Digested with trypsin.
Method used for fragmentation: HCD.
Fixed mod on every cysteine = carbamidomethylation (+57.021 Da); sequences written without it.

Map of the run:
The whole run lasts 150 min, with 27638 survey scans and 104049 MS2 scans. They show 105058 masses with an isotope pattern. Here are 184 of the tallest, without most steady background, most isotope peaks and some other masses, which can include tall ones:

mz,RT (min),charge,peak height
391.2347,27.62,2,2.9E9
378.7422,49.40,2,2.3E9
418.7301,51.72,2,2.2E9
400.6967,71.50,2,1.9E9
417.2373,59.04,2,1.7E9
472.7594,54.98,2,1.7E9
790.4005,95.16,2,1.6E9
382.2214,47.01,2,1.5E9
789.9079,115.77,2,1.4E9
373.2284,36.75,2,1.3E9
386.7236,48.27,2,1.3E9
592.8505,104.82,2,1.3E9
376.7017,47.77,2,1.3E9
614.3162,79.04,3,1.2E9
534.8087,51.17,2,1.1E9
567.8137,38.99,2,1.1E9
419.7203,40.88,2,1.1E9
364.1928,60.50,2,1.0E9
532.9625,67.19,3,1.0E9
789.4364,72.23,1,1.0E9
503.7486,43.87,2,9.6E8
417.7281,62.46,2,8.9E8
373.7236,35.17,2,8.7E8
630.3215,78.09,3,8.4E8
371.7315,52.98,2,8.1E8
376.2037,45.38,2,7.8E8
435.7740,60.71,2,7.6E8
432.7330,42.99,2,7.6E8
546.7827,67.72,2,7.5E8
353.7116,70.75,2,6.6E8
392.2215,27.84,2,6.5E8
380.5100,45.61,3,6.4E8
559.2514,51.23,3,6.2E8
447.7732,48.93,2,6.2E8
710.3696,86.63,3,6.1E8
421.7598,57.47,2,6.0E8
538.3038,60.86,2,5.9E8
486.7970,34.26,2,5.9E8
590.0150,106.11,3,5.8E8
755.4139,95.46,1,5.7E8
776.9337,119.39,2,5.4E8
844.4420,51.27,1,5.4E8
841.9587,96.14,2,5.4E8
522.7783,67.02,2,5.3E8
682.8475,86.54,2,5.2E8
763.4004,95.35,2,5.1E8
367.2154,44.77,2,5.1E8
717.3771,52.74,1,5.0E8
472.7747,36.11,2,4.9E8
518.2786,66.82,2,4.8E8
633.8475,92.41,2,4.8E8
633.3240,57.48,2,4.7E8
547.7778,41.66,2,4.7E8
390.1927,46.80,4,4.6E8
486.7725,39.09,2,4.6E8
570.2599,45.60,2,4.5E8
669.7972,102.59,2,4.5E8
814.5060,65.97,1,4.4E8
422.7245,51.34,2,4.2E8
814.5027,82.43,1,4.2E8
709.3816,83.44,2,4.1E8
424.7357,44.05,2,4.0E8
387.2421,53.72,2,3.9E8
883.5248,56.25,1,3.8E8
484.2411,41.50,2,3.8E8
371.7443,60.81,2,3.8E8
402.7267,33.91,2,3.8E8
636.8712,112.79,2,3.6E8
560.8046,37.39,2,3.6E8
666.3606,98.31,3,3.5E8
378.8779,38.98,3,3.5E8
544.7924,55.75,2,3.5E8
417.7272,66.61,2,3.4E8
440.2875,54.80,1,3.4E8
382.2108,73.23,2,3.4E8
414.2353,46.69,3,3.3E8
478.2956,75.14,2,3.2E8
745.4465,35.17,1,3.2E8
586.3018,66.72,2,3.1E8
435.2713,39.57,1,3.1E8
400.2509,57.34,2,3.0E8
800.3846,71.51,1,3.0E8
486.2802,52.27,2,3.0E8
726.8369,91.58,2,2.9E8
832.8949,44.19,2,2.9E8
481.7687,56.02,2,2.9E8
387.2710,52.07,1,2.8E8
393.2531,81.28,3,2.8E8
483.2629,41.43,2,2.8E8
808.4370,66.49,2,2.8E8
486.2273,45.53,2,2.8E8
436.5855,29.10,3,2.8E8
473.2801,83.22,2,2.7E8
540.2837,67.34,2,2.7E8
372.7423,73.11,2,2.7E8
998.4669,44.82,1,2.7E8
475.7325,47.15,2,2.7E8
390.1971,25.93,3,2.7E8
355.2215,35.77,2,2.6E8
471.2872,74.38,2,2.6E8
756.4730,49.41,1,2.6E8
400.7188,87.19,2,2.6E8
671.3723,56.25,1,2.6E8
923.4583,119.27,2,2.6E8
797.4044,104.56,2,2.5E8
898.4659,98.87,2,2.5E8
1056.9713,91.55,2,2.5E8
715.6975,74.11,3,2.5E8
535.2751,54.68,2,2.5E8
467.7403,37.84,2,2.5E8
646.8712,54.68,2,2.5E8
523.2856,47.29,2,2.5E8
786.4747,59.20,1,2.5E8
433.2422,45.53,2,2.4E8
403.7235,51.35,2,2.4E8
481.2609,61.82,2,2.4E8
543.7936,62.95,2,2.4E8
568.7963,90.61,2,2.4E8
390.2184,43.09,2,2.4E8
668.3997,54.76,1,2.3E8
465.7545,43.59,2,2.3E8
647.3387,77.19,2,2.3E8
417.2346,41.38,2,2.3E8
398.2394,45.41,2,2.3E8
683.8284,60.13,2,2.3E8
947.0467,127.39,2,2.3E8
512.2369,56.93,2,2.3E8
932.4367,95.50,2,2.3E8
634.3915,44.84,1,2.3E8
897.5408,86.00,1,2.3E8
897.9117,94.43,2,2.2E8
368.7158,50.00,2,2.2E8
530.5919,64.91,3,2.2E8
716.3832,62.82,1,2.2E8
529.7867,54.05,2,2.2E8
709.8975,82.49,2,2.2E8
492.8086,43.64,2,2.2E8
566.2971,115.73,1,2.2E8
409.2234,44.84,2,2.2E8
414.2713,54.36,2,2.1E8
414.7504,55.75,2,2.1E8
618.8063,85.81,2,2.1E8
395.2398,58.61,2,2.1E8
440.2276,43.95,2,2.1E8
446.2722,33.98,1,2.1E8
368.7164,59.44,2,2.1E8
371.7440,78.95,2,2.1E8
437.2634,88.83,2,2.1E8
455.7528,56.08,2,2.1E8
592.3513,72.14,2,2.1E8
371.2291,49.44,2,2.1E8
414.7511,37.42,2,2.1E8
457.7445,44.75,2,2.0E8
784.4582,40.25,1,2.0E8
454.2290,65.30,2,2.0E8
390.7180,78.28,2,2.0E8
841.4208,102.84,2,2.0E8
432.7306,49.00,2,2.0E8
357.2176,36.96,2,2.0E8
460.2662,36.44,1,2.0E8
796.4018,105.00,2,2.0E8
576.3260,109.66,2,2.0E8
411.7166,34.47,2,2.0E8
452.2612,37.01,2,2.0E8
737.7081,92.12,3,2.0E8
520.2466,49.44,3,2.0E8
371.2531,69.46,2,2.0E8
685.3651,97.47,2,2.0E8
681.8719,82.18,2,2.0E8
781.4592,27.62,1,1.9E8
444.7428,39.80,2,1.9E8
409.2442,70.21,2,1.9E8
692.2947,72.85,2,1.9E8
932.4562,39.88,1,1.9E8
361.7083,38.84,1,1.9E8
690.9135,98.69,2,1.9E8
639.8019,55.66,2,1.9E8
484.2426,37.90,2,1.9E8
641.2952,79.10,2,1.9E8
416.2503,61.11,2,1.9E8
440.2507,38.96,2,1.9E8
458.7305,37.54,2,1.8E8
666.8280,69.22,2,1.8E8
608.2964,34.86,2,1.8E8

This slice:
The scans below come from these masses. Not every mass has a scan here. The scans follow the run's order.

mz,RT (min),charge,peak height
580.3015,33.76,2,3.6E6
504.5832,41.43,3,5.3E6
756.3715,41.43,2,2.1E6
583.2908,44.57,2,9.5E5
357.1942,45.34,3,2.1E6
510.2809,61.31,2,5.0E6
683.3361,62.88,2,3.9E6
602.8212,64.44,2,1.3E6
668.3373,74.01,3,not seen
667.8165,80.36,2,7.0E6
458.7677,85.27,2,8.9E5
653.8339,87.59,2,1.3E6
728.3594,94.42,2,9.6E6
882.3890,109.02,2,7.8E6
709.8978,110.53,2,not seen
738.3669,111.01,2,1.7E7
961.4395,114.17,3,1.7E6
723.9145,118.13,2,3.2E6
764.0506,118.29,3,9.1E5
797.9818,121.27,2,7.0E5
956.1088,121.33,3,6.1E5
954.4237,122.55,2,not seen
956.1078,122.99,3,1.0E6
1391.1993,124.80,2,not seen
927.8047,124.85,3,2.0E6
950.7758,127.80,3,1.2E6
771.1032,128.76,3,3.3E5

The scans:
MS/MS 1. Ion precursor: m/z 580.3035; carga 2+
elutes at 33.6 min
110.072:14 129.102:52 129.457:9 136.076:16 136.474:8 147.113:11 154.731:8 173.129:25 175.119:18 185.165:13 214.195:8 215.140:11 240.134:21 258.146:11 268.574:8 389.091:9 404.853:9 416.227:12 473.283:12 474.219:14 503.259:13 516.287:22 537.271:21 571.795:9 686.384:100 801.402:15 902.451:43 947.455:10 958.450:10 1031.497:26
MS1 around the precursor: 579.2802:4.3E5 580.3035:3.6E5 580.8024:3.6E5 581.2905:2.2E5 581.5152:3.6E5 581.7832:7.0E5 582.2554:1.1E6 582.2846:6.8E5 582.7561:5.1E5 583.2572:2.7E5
Best match: KETDPVSVER
ID confidence: firm, 99%
Peak identities: y1 at 175.119; b2-H2O at 240.134; b2 at 258.146; b4 at 474.219; parent-NH3 2+ at 571.795; y6 at 686.384; y7 at 801.402; y8 at 902.451; y9 at 1031.497

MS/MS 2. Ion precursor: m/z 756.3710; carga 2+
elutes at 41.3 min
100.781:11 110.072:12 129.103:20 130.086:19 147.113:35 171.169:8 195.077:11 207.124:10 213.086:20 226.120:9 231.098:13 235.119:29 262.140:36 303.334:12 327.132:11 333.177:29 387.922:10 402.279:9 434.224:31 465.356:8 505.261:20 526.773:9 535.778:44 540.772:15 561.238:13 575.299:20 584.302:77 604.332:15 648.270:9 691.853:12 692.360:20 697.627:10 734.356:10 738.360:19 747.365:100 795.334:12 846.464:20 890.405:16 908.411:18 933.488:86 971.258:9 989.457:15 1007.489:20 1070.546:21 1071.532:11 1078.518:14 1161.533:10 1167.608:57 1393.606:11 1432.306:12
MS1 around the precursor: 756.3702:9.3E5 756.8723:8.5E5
Best match: ETNPHSELVATADK
ID confidence: firm, 99%
Peak identities: imm H at 110.072; y1-H2O at 129.103; y1-NH3 at 130.086; y1 at 147.113; internal PH-CO at 207.124; b2-H2O at 213.086; b2 at 231.098; internal PH at 235.119; y2 at 262.140; b3-H2O at 327.132; y3 at 333.177; y4 at 434.224; y5 at 505.261; y10-H2O 2+ at 526.773; y10 2+ at 535.778; b5-H2O at 561.238; y11-H2O 2+ at 575.299; y11 2+ at 584.302; y6 at 604.332; b6-H2O at 648.270; y13 2+ at 691.853; y13 2+ isotope at 692.360; parent-H2O 2+ at 747.365; b7 at 795.334; y8 at 846.464; b8-H2O at 890.405; b8 at 908.411; y9 at 933.488; b9-H2O at 989.457; b9 at 1007.489; y10 at 1070.546; b10 at 1078.518; y11 at 1167.608

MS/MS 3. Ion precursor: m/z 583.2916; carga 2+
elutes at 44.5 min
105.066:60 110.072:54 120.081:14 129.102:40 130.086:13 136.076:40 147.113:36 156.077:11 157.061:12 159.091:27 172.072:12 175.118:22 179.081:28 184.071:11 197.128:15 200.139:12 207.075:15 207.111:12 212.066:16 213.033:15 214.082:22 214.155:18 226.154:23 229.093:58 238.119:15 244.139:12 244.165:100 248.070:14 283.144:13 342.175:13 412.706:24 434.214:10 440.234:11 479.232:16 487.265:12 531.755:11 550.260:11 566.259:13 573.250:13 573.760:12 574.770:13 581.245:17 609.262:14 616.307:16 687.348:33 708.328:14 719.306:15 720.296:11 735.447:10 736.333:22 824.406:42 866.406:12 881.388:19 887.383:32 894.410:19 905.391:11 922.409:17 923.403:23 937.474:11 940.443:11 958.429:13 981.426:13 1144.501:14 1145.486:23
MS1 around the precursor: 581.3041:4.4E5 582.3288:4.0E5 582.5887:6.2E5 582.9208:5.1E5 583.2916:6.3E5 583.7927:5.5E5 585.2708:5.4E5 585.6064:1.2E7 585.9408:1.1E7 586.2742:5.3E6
Best match: NNLHAEGWPK
ID confidence: firm, 99%
Peak identities: imm H at 110.072; y1-H2O at 129.102; y1-NH3 at 130.086; y1 at 147.113; imm W at 159.091; b2-NH3 at 212.066; y2-H2O at 226.154; b2 at 229.093; y2 at 244.165; b3 at 342.175; y7 2+ at 412.706; b4 at 479.232; y4 at 487.265; parent-NH3 2+ at 574.770; y5 at 616.307; y6 at 687.348; b7-NH3 at 719.306; b7 at 736.333; y7 at 824.406; b8-NH3 at 905.391; b8 at 922.409; y8 at 937.474

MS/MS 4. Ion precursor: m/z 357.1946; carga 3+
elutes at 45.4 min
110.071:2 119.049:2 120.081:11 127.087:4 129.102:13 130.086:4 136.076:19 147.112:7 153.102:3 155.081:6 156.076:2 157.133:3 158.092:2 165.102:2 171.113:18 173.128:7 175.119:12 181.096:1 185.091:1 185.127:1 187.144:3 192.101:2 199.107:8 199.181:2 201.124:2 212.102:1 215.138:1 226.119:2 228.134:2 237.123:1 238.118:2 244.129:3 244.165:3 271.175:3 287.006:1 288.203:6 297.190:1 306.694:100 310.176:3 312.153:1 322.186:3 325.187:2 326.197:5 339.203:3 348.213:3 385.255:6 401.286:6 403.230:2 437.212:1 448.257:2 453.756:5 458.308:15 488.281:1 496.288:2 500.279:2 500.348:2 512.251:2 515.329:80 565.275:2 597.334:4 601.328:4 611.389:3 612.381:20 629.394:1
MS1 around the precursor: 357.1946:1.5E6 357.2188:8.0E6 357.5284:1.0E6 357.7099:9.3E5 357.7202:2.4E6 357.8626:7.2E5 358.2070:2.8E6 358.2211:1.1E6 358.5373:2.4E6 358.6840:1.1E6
Best match: YTLRPEYK
ID confidence: good, 90%
Peak identities: y1-H2O at 129.102; y1-NH3 at 130.086; imm Y at 136.076; y1 at 147.112; a2 at 237.123; y2 at 310.176; y6 2+ at 403.230; y7 2+ at 453.756

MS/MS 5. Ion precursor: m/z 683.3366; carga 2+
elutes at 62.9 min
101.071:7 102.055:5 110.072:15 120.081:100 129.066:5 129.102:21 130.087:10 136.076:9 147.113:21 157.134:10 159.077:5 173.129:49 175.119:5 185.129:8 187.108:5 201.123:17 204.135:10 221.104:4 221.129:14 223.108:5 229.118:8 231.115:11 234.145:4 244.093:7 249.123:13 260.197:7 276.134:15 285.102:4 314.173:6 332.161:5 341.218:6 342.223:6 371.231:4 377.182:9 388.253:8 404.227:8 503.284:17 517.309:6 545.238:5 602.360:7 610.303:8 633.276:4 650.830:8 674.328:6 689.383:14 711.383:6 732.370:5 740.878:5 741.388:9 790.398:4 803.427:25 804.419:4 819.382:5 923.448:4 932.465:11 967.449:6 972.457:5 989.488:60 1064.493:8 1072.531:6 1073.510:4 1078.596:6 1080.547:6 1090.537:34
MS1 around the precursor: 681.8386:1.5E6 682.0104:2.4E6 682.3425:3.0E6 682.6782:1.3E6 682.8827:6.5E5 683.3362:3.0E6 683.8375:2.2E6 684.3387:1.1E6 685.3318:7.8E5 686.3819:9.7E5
Best match: GAFTGENSVDQIK
ID confidence: firm, 99%
Peak identities: a2 at 101.071; imm E at 102.055; imm F at 120.081; b2 at 129.066; y1-H2O at 129.102; y1-NH3 at 130.087; y1 at 147.113; internal TG at 159.077; internal SV at 187.108; internal FT-CO at 221.129; internal FT-H2O at 231.115; internal EN at 244.093; internal FT at 249.123; y2 at 260.197; b3 at 276.134; y3-NH3 at 371.231; b4 at 377.182; y3 at 388.253; y4 at 503.284; b6-H2O at 545.238; y11-H2O 2+ at 610.303; parent-H2O 2+ at 674.328; y6 at 689.383; y7 at 803.427; y8 at 932.465; y9-NH3 at 972.457; y9 at 989.488; y10-H2O at 1072.531; y10-NH3 at 1073.510; y10 at 1090.537

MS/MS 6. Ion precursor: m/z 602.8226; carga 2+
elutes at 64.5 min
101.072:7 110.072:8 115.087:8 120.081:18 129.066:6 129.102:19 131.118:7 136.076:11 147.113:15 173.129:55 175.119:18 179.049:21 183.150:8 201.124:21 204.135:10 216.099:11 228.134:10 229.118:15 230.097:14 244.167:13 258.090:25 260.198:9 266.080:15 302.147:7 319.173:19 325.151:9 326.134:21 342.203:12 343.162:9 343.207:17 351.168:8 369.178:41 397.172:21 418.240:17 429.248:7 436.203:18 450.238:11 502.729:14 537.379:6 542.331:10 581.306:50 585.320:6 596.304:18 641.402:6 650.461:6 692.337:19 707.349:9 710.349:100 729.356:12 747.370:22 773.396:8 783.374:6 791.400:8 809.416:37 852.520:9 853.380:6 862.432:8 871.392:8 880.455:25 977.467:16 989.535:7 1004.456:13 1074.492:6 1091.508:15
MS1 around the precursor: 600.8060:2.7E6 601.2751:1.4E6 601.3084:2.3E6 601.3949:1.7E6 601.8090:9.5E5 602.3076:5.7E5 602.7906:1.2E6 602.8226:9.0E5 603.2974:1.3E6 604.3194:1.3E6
Best match: TNSNFVLNAPK
ID confidence: good, 90%
Peak identities: imm F at 120.081; y1-H2O at 129.102; y1 at 147.113; b2 at 216.099; y2 at 244.167; y4 at 429.248; y5 at 542.331; y6 at 641.402; y9 at 989.535

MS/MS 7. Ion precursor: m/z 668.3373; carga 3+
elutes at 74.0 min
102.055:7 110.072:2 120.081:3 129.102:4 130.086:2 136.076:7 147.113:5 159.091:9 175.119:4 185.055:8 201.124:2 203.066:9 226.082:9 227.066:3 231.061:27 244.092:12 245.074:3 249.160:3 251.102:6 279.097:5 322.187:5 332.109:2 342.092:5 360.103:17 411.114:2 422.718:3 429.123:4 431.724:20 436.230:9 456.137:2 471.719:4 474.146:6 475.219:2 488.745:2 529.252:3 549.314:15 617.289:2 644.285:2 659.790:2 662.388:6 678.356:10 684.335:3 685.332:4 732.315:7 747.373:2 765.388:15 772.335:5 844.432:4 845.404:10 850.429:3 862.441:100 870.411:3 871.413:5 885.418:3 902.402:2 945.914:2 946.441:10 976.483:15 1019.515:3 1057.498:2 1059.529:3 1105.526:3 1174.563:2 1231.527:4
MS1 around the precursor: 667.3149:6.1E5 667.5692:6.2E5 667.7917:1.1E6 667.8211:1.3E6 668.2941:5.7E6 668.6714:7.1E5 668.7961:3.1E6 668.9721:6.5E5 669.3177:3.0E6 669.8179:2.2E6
Best match: THNYQQLVDNQPLAAYK
ID confidence: fair, 80%
Alternatives: another sequence or form - speculative, 20%
Peak identities: imm H at 110.072; y1-H2O at 129.102; y1-NH3 at 130.086; imm Y at 136.076; y1 at 147.113; b5 at 644.285; y6 at 662.388; b6 at 772.335; b7 at 885.418; y9 at 1019.515

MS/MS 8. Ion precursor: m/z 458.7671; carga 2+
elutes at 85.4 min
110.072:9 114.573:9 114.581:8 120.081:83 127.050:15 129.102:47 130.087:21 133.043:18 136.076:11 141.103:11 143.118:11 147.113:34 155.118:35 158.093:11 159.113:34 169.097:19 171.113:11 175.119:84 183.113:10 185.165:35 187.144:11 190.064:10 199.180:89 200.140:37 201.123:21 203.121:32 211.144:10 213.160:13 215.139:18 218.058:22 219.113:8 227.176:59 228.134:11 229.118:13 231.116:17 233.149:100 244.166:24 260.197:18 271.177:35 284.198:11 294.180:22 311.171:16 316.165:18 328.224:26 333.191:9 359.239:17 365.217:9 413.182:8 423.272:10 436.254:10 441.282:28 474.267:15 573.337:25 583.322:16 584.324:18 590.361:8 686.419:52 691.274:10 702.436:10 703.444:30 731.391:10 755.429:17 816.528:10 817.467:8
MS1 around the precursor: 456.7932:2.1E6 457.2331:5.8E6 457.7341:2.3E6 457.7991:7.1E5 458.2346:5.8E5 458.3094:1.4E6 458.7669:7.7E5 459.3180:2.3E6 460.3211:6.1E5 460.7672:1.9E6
Best match: VMLVDLAR
ID confidence: firm, 99%
Peak identities: y1-NH3 at 158.093; y1 at 175.119; a2 at 203.121; b2 at 231.116; y3 at 359.239; y4 at 474.267; y5 at 573.337; y6 at 686.419; y7 at 817.467

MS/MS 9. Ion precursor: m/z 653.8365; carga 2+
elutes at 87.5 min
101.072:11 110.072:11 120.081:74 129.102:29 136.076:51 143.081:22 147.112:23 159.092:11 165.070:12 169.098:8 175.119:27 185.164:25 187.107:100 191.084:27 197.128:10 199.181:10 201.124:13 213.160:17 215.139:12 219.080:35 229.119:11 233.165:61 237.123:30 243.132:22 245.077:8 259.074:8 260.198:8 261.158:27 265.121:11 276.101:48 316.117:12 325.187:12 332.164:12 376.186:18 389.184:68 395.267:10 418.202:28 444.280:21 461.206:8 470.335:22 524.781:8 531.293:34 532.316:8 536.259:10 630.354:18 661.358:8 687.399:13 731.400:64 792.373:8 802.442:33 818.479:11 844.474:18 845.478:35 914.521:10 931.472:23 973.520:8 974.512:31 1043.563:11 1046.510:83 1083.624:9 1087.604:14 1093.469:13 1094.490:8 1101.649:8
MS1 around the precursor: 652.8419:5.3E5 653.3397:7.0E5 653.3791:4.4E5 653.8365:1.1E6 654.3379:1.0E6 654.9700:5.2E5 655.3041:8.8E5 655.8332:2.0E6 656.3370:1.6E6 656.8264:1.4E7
Best match: FLDEATVIGADR
ID confidence: firm, 99%
Peak identities: imm F at 120.081; y1 at 175.119; a2 at 233.165; b2 at 261.158; b3 at 376.186; y4 at 418.202; y5 at 531.293; y6 at 630.354; y7 at 731.400; y8 at 802.442; y9 at 931.472; y10 at 1046.510

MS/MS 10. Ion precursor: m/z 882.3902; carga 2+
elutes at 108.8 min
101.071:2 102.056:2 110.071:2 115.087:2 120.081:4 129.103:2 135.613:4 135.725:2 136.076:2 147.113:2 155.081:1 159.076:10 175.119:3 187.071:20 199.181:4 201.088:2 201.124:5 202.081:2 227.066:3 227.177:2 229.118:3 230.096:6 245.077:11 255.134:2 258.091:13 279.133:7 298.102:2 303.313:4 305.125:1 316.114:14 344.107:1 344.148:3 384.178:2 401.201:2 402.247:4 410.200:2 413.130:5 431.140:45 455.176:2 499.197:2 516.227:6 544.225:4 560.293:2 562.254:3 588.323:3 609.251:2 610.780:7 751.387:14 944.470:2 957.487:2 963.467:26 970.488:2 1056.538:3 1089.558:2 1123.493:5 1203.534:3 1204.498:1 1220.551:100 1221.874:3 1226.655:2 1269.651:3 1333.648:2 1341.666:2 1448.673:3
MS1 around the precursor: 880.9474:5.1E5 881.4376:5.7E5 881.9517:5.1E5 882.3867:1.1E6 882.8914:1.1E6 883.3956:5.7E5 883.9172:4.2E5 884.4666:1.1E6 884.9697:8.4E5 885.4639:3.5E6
Best match: DAEDIPCPDYWGGLR
ID confidence: firm, 99%
Peak identities: imm E at 102.056; imm Y at 136.076; a2 at 159.076; y1 at 175.119; b2 at 187.071; internal AE at 201.088; internal DI-CO at 201.124; internal ED-H2O at 227.066; internal DI at 229.118; internal PC-CO at 230.096; internal ED at 245.077; internal PC at 258.091; b3-H2O at 298.102; b3 at 316.114; y4 at 402.247; b4-H2O at 413.130; b4 at 431.140; a5 at 516.227; b5 at 544.225; y9 2+ at 562.254; y5 at 588.323; y10 2+ at 610.780; y6 at 751.387; y8 at 963.467; y9 at 1123.493; y10-NH3 at 1203.534; y10 at 1220.551; y11 at 1333.648; y12 at 1448.673

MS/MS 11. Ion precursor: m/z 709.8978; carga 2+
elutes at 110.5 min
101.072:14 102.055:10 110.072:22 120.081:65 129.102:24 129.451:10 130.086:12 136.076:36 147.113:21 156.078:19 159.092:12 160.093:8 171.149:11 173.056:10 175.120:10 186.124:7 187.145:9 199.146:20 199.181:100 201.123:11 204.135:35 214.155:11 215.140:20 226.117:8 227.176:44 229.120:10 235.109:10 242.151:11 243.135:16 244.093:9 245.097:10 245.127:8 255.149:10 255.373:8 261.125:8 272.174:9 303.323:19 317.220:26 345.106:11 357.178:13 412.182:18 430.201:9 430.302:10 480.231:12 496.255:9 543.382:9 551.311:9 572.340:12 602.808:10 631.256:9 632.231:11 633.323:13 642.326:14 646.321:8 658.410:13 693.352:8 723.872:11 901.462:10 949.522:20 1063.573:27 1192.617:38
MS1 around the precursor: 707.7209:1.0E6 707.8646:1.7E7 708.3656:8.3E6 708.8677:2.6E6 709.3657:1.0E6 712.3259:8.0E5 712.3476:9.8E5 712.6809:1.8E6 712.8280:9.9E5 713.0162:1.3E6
Best match: LLENYQDLLLGK
ID confidence: firm, 99%
Peak identities: imm Q at 101.072; imm E at 102.055; y1-H2O at 129.102; y1-NH3 at 130.086; imm Y at 136.076; y1 at 147.113; y2-H2O at 186.124; a2 at 199.181; internal DL-CO at 201.123; y2 at 204.135; internal LE-CO at 215.140; b2 at 227.176; internal DL at 229.120; internal LE at 243.135; internal EN at 244.093; y3 at 317.220; internal LEN at 357.178; y4 at 430.302; y5 at 543.382; b5 at 633.323; y6 at 658.410; y8 at 949.522; y9 at 1063.573; y10 at 1192.617

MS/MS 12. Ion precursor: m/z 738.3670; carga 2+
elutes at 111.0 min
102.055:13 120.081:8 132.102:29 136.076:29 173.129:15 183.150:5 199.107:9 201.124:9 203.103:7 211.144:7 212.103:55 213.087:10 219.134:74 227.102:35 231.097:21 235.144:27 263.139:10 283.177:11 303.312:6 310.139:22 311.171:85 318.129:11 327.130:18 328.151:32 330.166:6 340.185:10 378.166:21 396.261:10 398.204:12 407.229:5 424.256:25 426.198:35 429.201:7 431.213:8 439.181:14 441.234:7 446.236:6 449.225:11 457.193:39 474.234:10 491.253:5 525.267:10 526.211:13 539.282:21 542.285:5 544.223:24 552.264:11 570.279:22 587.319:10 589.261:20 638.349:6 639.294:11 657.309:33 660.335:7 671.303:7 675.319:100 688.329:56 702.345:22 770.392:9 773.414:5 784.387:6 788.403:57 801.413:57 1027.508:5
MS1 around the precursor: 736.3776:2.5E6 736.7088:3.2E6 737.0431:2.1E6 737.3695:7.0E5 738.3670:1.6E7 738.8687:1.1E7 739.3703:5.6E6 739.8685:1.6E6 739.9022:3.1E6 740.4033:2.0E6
Best match: YVDPNVLPETESL
ID confidence: firm, 99%
Peak identities: imm E at 102.055; y1 at 132.102; imm Y at 136.076; internal LP-CO at 183.150; internal PE-CO at 199.107; y2-H2O at 201.124; internal ET-CO at 203.103; internal LP at 211.144; internal PN at 212.103; internal DP at 213.087; y2 at 219.134; internal PE at 227.102; internal ET at 231.097; a2 at 235.144; b2 at 263.139; internal PET-H2O at 310.139; internal PNV at 311.171; internal TES at 318.129; internal DPN at 327.130; internal PET at 328.151; y3-H2O at 330.166; internal LPE at 340.185; b3 at 378.166; internal PNVL at 424.256; internal VDPN at 426.198; y4-H2O at 431.213; internal LPET at 441.234; y4 at 449.225; internal PETE at 457.193; internal PETES at 544.223; b5 at 589.261; y6-H2O at 657.309; a6 at 660.335; b6-NH3 at 671.303; y6 at 675.319; b6 at 688.329; y7-H2O at 770.392; a7 at 773.414; b7-NH3 at 784.387; y7 at 788.403; b7 at 801.413; b9 at 1027.508

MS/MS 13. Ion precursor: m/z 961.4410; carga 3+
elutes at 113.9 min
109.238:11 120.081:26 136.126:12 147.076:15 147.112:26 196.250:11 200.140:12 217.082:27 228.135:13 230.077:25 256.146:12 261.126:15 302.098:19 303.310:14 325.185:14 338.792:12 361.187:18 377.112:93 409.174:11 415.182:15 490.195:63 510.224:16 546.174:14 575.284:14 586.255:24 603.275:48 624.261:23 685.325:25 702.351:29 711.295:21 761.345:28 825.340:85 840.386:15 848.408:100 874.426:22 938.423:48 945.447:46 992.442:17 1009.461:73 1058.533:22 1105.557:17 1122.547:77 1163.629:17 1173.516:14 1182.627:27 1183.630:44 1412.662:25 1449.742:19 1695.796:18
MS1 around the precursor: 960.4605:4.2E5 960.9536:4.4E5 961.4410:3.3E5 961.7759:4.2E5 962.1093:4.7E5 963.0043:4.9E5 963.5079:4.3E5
Best match: DNM[Oxidation]LLVDDAINDDNSVIAINSNTM[Oxidation]DK
ID confidence: firm, 99%
Peak identities: y1 at 147.112; internal IN-CO at 200.140; internal IN at 228.135; b2 at 230.077; internal M[Oxidation]L at 261.126; internal DDA at 302.098; b3 at 377.112; y3 at 409.174; internal DDAI at 415.182; b4 at 490.195; y4 at 510.224; a5 at 575.284; b5-NH3 at 586.255; b5 at 603.275; y5 at 624.261; b6-NH3 at 685.325; b6 at 702.351; y6 at 711.295; y7-CH4SO at 761.345; y7 at 825.340; y8-CH4SO at 874.426; y8 at 938.423; y9-NH3 at 992.442; y9 at 1009.461; y10 at 1122.547

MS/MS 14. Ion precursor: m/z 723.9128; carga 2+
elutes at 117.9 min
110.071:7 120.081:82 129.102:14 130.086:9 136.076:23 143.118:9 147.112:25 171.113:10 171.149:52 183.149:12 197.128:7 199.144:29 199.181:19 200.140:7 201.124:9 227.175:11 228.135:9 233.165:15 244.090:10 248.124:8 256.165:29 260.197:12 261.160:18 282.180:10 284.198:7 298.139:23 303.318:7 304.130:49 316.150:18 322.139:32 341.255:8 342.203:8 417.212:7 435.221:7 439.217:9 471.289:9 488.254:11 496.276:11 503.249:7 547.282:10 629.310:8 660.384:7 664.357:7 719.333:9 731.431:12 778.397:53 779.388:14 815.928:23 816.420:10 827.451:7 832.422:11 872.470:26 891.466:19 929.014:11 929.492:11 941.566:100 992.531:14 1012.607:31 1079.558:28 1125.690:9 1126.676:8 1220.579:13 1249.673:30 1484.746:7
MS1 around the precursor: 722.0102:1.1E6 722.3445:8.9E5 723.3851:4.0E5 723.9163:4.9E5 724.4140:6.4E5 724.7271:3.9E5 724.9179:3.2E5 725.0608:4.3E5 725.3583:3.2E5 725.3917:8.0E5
Best match: SSFLAPLAVDSVLK
ID confidence: firm, 99%
Peak identities: imm F at 120.081; y1-H2O at 129.102; y1-NH3 at 130.086; y1 at 147.112; y2 at 260.197; internal LAP at 282.180; internal LAV at 284.198; b3-H2O at 304.130; b3 at 322.139; y3-H2O at 341.255; b4-H2O at 417.212; b4 at 435.221; y9 2+ at 471.289; b5-H2O at 488.254; internal PLAVD at 496.276; y6 at 660.384; y7 at 731.431; y9 at 941.566; y10 at 1012.607; y11 at 1125.690

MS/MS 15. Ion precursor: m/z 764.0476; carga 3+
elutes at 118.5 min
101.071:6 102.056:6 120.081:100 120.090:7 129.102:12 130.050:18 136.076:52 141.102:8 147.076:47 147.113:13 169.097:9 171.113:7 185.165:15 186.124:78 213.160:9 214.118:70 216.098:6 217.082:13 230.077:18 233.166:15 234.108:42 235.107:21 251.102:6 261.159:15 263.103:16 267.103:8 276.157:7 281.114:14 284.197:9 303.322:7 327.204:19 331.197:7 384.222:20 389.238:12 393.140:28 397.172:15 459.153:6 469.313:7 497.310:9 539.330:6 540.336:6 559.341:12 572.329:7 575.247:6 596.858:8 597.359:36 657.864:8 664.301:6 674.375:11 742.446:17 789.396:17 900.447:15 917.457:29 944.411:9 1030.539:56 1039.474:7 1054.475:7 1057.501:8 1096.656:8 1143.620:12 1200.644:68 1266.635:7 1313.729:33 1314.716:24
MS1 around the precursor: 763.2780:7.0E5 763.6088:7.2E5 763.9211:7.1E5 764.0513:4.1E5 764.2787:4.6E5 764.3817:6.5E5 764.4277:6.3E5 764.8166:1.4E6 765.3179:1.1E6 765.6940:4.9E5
Best match: DFLGDTHASIFDASAGIQLSPK
ID confidence: fair, 65%
Alternatives: another sequence or form - speculative, 35%
Peak identities: imm Q at 101.071; imm F at 120.081; y1-H2O at 129.102; y1 at 147.113; a2 at 235.107; b2 at 263.103; y3 at 331.197; y7 at 742.446; b9 at 944.411; b10-H2O at 1039.474; b10 at 1057.501

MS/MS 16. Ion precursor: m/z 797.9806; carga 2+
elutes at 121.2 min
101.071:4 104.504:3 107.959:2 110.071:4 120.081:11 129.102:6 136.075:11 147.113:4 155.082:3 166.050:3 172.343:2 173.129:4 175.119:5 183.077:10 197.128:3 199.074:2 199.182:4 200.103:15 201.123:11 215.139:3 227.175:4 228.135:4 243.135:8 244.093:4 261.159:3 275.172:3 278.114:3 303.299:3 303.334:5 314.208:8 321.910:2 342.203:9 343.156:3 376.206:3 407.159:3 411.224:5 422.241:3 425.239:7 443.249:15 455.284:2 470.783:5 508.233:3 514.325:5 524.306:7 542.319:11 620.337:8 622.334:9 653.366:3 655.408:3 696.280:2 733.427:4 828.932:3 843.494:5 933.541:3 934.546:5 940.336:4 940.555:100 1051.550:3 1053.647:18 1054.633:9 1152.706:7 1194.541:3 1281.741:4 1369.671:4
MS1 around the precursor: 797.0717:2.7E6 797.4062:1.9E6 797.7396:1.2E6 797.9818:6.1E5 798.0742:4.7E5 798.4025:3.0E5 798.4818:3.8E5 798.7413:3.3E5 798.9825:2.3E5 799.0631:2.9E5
Best match: SLLEVIPGSAQLVIR
ID confidence: firm, 99%
Peak identities: imm Q at 101.071; internal PG at 155.082; a2 at 173.129; y1 at 175.119; internal LL-CO at 199.182; internal AQ at 200.103; b2 at 201.123; internal LE-CO at 215.139; internal LL at 227.175; internal LE at 243.135; b3 at 314.208; internal LEV at 342.203; b4-H2O at 425.239; b4 at 443.249; internal LLEV at 455.284; y9 2+ at 470.783; a5 at 514.325; b5-H2O at 524.306; b5 at 542.319; b6 at 655.408; y8 at 843.494; y9 at 940.555; y10 at 1053.647; y11 at 1152.706; y12 at 1281.741

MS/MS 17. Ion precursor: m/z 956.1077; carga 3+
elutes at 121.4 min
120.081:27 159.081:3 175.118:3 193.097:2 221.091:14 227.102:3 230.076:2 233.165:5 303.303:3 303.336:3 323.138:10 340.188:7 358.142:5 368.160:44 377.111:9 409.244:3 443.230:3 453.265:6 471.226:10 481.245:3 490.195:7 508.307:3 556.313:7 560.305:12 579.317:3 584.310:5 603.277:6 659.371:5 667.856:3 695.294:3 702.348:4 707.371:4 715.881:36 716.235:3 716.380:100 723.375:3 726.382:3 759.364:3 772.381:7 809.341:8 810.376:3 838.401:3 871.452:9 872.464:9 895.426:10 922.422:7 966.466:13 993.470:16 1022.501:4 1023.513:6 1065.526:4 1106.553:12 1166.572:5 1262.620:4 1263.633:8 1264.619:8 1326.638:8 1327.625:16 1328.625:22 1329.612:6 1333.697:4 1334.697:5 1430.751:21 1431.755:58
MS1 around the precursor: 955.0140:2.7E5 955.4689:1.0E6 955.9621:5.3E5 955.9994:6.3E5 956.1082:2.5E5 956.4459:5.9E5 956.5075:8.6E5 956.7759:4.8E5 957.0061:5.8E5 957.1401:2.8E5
Relative to scan 13, this peptide measures about 16.00 Da lighter. Shared peaks include that scan's b2, b3, b4, b5 and b6. Shifted by that mass: that scan's y6 to 695.294, y7 to 809.341, y8 to 922.422, y9 to 993.470, y10 to 1106.553.
Best match: DNM[Oxidation]LLVDDAINDDNSVIAINSNTMDK
ID confidence: good, 90%
Peak identities: b2 at 230.076; b3 at 377.111; b4 at 490.195; b5 at 603.277; y6 at 695.294; b6 at 702.348; y7 at 809.341; y15-NH3 2+ at 810.376; y8 at 922.422; y9 at 993.470; y10 at 1106.553

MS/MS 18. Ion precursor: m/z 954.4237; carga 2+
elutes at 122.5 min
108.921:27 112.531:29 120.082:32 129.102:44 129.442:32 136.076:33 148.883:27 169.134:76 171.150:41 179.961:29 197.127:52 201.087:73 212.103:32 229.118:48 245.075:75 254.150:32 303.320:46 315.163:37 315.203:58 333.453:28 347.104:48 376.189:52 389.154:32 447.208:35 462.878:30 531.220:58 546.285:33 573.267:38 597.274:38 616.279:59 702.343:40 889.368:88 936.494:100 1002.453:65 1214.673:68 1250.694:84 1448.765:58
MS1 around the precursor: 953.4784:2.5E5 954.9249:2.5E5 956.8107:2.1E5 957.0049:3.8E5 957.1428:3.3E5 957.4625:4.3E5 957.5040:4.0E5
Best match: ICDQVSDAILDACLAED
ID confidence: good, 90%
Peak identities: y2-H2O at 245.075; y4 at 447.208; b5 at 616.279; b8 at 889.368; b9 at 1002.453

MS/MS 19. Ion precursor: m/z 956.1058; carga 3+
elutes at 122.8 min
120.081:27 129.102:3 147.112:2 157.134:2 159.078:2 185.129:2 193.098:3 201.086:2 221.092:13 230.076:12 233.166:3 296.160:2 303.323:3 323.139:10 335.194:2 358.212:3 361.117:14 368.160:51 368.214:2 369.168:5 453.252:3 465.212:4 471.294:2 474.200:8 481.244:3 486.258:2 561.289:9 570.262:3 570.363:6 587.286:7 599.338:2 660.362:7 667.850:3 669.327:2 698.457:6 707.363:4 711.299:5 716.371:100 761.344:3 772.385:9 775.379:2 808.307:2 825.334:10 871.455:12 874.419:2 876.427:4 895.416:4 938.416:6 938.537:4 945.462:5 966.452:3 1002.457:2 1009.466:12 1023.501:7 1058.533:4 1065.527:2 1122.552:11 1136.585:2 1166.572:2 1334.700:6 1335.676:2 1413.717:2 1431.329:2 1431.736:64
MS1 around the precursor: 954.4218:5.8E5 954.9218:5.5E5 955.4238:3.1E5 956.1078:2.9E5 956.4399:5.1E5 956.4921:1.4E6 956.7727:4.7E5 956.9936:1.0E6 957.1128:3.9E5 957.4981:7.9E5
Relative to scan 13, the neutral mass is about 16.01 Da lighter. Shared peaks include that scan's b2, y1, y6, y7, y8, y9 and y10. Moved by the same mass: that scan's b4 to 474.200.
Best match: DNMLLVDDAINDDNSVIAINSNTM[Oxidation]DK
ID confidence: good, 90%
Peak identities: y1-H2O at 129.102; y1 at 147.112; b2 at 230.076; b3 at 361.117; b4 at 474.200; b5-NH3 at 570.262; b5 at 587.286; b6-NH3 at 669.327; y6 at 711.299; y7-CH4SO at 761.344; y7-NH3 at 808.307; y7 at 825.334; y8-CH4SO at 874.419; y8 at 938.416; y9-CH4SO at 945.462; y9 at 1009.466; y10 at 1122.552

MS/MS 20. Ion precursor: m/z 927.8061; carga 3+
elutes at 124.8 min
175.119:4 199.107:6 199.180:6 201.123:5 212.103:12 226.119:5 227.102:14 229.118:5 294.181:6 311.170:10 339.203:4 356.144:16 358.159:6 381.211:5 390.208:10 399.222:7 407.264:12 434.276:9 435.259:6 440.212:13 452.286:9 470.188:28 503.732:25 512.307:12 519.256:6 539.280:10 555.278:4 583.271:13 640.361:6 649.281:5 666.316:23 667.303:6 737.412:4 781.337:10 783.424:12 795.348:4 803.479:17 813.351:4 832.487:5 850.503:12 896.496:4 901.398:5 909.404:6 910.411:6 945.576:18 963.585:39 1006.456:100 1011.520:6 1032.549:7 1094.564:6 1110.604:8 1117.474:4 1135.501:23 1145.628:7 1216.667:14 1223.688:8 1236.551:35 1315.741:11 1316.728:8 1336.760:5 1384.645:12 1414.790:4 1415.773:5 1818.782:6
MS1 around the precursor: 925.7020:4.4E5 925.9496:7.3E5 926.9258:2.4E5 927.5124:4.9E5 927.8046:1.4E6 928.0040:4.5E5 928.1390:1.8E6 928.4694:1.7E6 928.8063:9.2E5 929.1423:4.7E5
Best match: QPLIPTSLIPEENLTEPQDFESQR
ID confidence: firm, 99%
Peak identities: y1 at 175.119; internal PT at 199.107; internal SL at 201.123; b2 at 226.119; internal PE at 227.102; b3 at 339.203; internal PEE at 356.144; y3 at 390.208; internal IPTS at 399.222; b4-H2O at 434.276; b4-NH3 at 435.259; b4 at 452.286; internal PEEN at 470.188; y8 2+ at 503.732; internal PTSLI at 512.307; y4 at 519.256; internal PEENL at 583.271; y5 at 666.316; b7 at 737.412; y6 at 781.337; b8-H2O at 832.487; b8 at 850.503; y15-NH3 2+ at 901.398; y7 at 909.404; y7 isotope at 910.411; b9-H2O at 945.576; b9 at 963.585; y8 at 1006.456; y9-H2O at 1117.474; y9 at 1135.501; y10 at 1236.551

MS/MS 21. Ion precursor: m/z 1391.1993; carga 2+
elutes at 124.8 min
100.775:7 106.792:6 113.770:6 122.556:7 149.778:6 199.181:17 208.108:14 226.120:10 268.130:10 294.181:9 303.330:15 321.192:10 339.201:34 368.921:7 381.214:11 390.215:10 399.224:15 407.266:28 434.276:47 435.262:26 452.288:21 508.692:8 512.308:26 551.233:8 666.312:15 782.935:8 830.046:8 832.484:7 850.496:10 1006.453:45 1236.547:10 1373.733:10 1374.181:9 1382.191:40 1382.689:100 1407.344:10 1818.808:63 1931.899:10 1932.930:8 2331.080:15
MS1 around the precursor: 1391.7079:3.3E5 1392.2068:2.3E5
The same neutral mass as scan 20, at another charge and at about the same time. Recurring here: that scan's b2, b3, b4, b8, y3, y5, y8 and y10.
Best match: QPLIPTSLIPEENLTEPQDFESQR
ID confidence: good, 90%
Peak identities: b2-H2O at 208.108; b2 at 226.120; b3-H2O at 321.192; b3 at 339.201; y3 at 390.215; internal IPTS at 399.224; b4-H2O at 434.276; b4-NH3 at 435.262; b4 at 452.288; internal PTSLI at 512.308; y5 at 666.312; b8-H2O at 832.484; b8 at 850.496; y8 at 1006.453; y10 at 1236.547; parent-H2O 2+ at 1382.191; parent-NH3 2+ at 1382.689; y15 at 1818.808; y16 at 1931.899

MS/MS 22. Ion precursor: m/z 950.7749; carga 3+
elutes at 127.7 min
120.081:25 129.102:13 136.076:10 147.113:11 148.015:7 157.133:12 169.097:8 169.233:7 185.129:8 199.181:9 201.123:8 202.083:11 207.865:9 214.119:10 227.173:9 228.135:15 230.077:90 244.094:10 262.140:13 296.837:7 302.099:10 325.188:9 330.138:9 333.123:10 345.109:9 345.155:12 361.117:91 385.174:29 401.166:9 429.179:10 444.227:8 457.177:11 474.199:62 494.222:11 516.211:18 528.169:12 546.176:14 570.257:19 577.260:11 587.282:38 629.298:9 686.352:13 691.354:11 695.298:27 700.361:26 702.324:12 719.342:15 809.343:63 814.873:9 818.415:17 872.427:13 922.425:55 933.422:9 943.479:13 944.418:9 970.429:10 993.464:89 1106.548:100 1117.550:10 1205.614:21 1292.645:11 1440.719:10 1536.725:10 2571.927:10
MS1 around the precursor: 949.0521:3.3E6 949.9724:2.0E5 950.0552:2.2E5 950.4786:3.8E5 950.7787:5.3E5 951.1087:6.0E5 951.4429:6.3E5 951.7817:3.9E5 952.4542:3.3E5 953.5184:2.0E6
Compared with scan 19, the neutral mass is about 15.99 Da lighter. Shared peaks include scan 19's b2, b3, b4, b5 and y1. Moved by the same mass: scan 19's y6 to 695.298, y7 to 809.343, y8 to 922.425, y9 to 993.464, y10 to 1106.548.
Best match: DNMLLVDDAINDDNSVIAINSNTMDK
ID confidence: firm, 99%
Peak identities: y1-H2O at 129.102; y1 at 147.113; internal AI-CO at 157.133; internal AI at 185.129; internal LL-CO at 199.181; a2 at 202.083; internal LL at 227.173; internal IN at 228.135; b2 at 230.077; y2 at 262.140; internal DDA at 302.099; a3 at 333.123; b3 at 361.117; internal VDDA at 401.166; b4-NH3 at 457.177; b4 at 474.199; y4 at 494.222; b5-NH3 at 570.257; b5 at 587.282; b6 at 686.352; y6 at 695.298; y7 at 809.343; y8 at 922.425; y9 at 993.464; y10 at 1106.548; y11 at 1205.614; y12 at 1292.645

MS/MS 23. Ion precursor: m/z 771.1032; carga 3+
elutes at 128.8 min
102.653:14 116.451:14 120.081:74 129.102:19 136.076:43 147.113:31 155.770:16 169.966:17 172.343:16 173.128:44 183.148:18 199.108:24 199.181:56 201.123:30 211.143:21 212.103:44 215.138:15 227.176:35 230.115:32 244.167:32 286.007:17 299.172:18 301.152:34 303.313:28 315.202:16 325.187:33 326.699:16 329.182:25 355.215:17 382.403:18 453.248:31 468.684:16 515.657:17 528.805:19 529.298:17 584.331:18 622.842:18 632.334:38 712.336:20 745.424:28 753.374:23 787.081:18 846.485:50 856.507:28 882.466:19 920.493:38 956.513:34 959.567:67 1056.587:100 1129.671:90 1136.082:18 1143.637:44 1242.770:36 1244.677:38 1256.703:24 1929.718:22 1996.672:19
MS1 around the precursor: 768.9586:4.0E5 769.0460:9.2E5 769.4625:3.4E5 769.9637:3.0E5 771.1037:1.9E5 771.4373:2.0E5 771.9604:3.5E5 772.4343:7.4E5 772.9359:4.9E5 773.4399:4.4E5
Best match: IISGMGVGGIAVLSPTLISETAPK
ID confidence: good, 90%
Peak identities: y1-H2O at 129.102; y1 at 147.113; a2 at 199.181; b2 at 227.176; y2 at 244.167; internal GGIA at 299.172; y3 at 315.202; y10 2+ at 528.805; y6 at 632.334; y7 at 745.424; b11 at 956.513; y10 at 1056.587; y11 at 1143.637; y12 at 1256.703

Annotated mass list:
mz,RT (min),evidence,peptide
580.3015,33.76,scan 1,KETDPVSVER
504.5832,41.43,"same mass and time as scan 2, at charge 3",ETNPHSELVATADK
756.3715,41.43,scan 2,ETNPHSELVATADK
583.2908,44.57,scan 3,NNLHAEGWPK
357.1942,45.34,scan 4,YTLRPEYK
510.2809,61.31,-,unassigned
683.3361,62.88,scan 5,GAFTGENSVDQIK
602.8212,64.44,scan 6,TNSNFVLNAPK
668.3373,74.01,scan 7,THNYQQLVDNQPLAAYK (uncertain)
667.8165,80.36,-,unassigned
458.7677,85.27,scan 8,VMLVDLAR
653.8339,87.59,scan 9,FLDEATVIGADR
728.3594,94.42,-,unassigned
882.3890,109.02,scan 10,DAEDIPCPDYWGGLR
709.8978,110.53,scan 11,LLENYQDLLLGK
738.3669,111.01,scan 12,YVDPNVLPETESL
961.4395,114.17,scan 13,DNM[Oxidation]LLVDDAINDDNSVIAINSNTM[Oxidation]DK
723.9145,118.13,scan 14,SSFLAPLAVDSVLK
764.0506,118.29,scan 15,DFLGDTHASIFDASAGIQLSPK (uncertain)
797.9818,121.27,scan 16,SLLEVIPGSAQLVIR
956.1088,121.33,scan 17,DNM[Oxidation]LLVDDAINDDNSVIAINSNTMDK
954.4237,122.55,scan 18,ICDQVSDAILDACLAED
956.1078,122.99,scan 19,DNMLLVDDAINDDNSVIAINSNTM[Oxidation]DK
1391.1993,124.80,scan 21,QPLIPTSLIPEENLTEPQDFESQR
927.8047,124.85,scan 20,QPLIPTSLIPEENLTEPQDFESQR
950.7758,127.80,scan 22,DNMLLVDDAINDDNSVIAINSNTMDK
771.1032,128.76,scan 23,IISGMGVGGIAVLSPTLISETAPK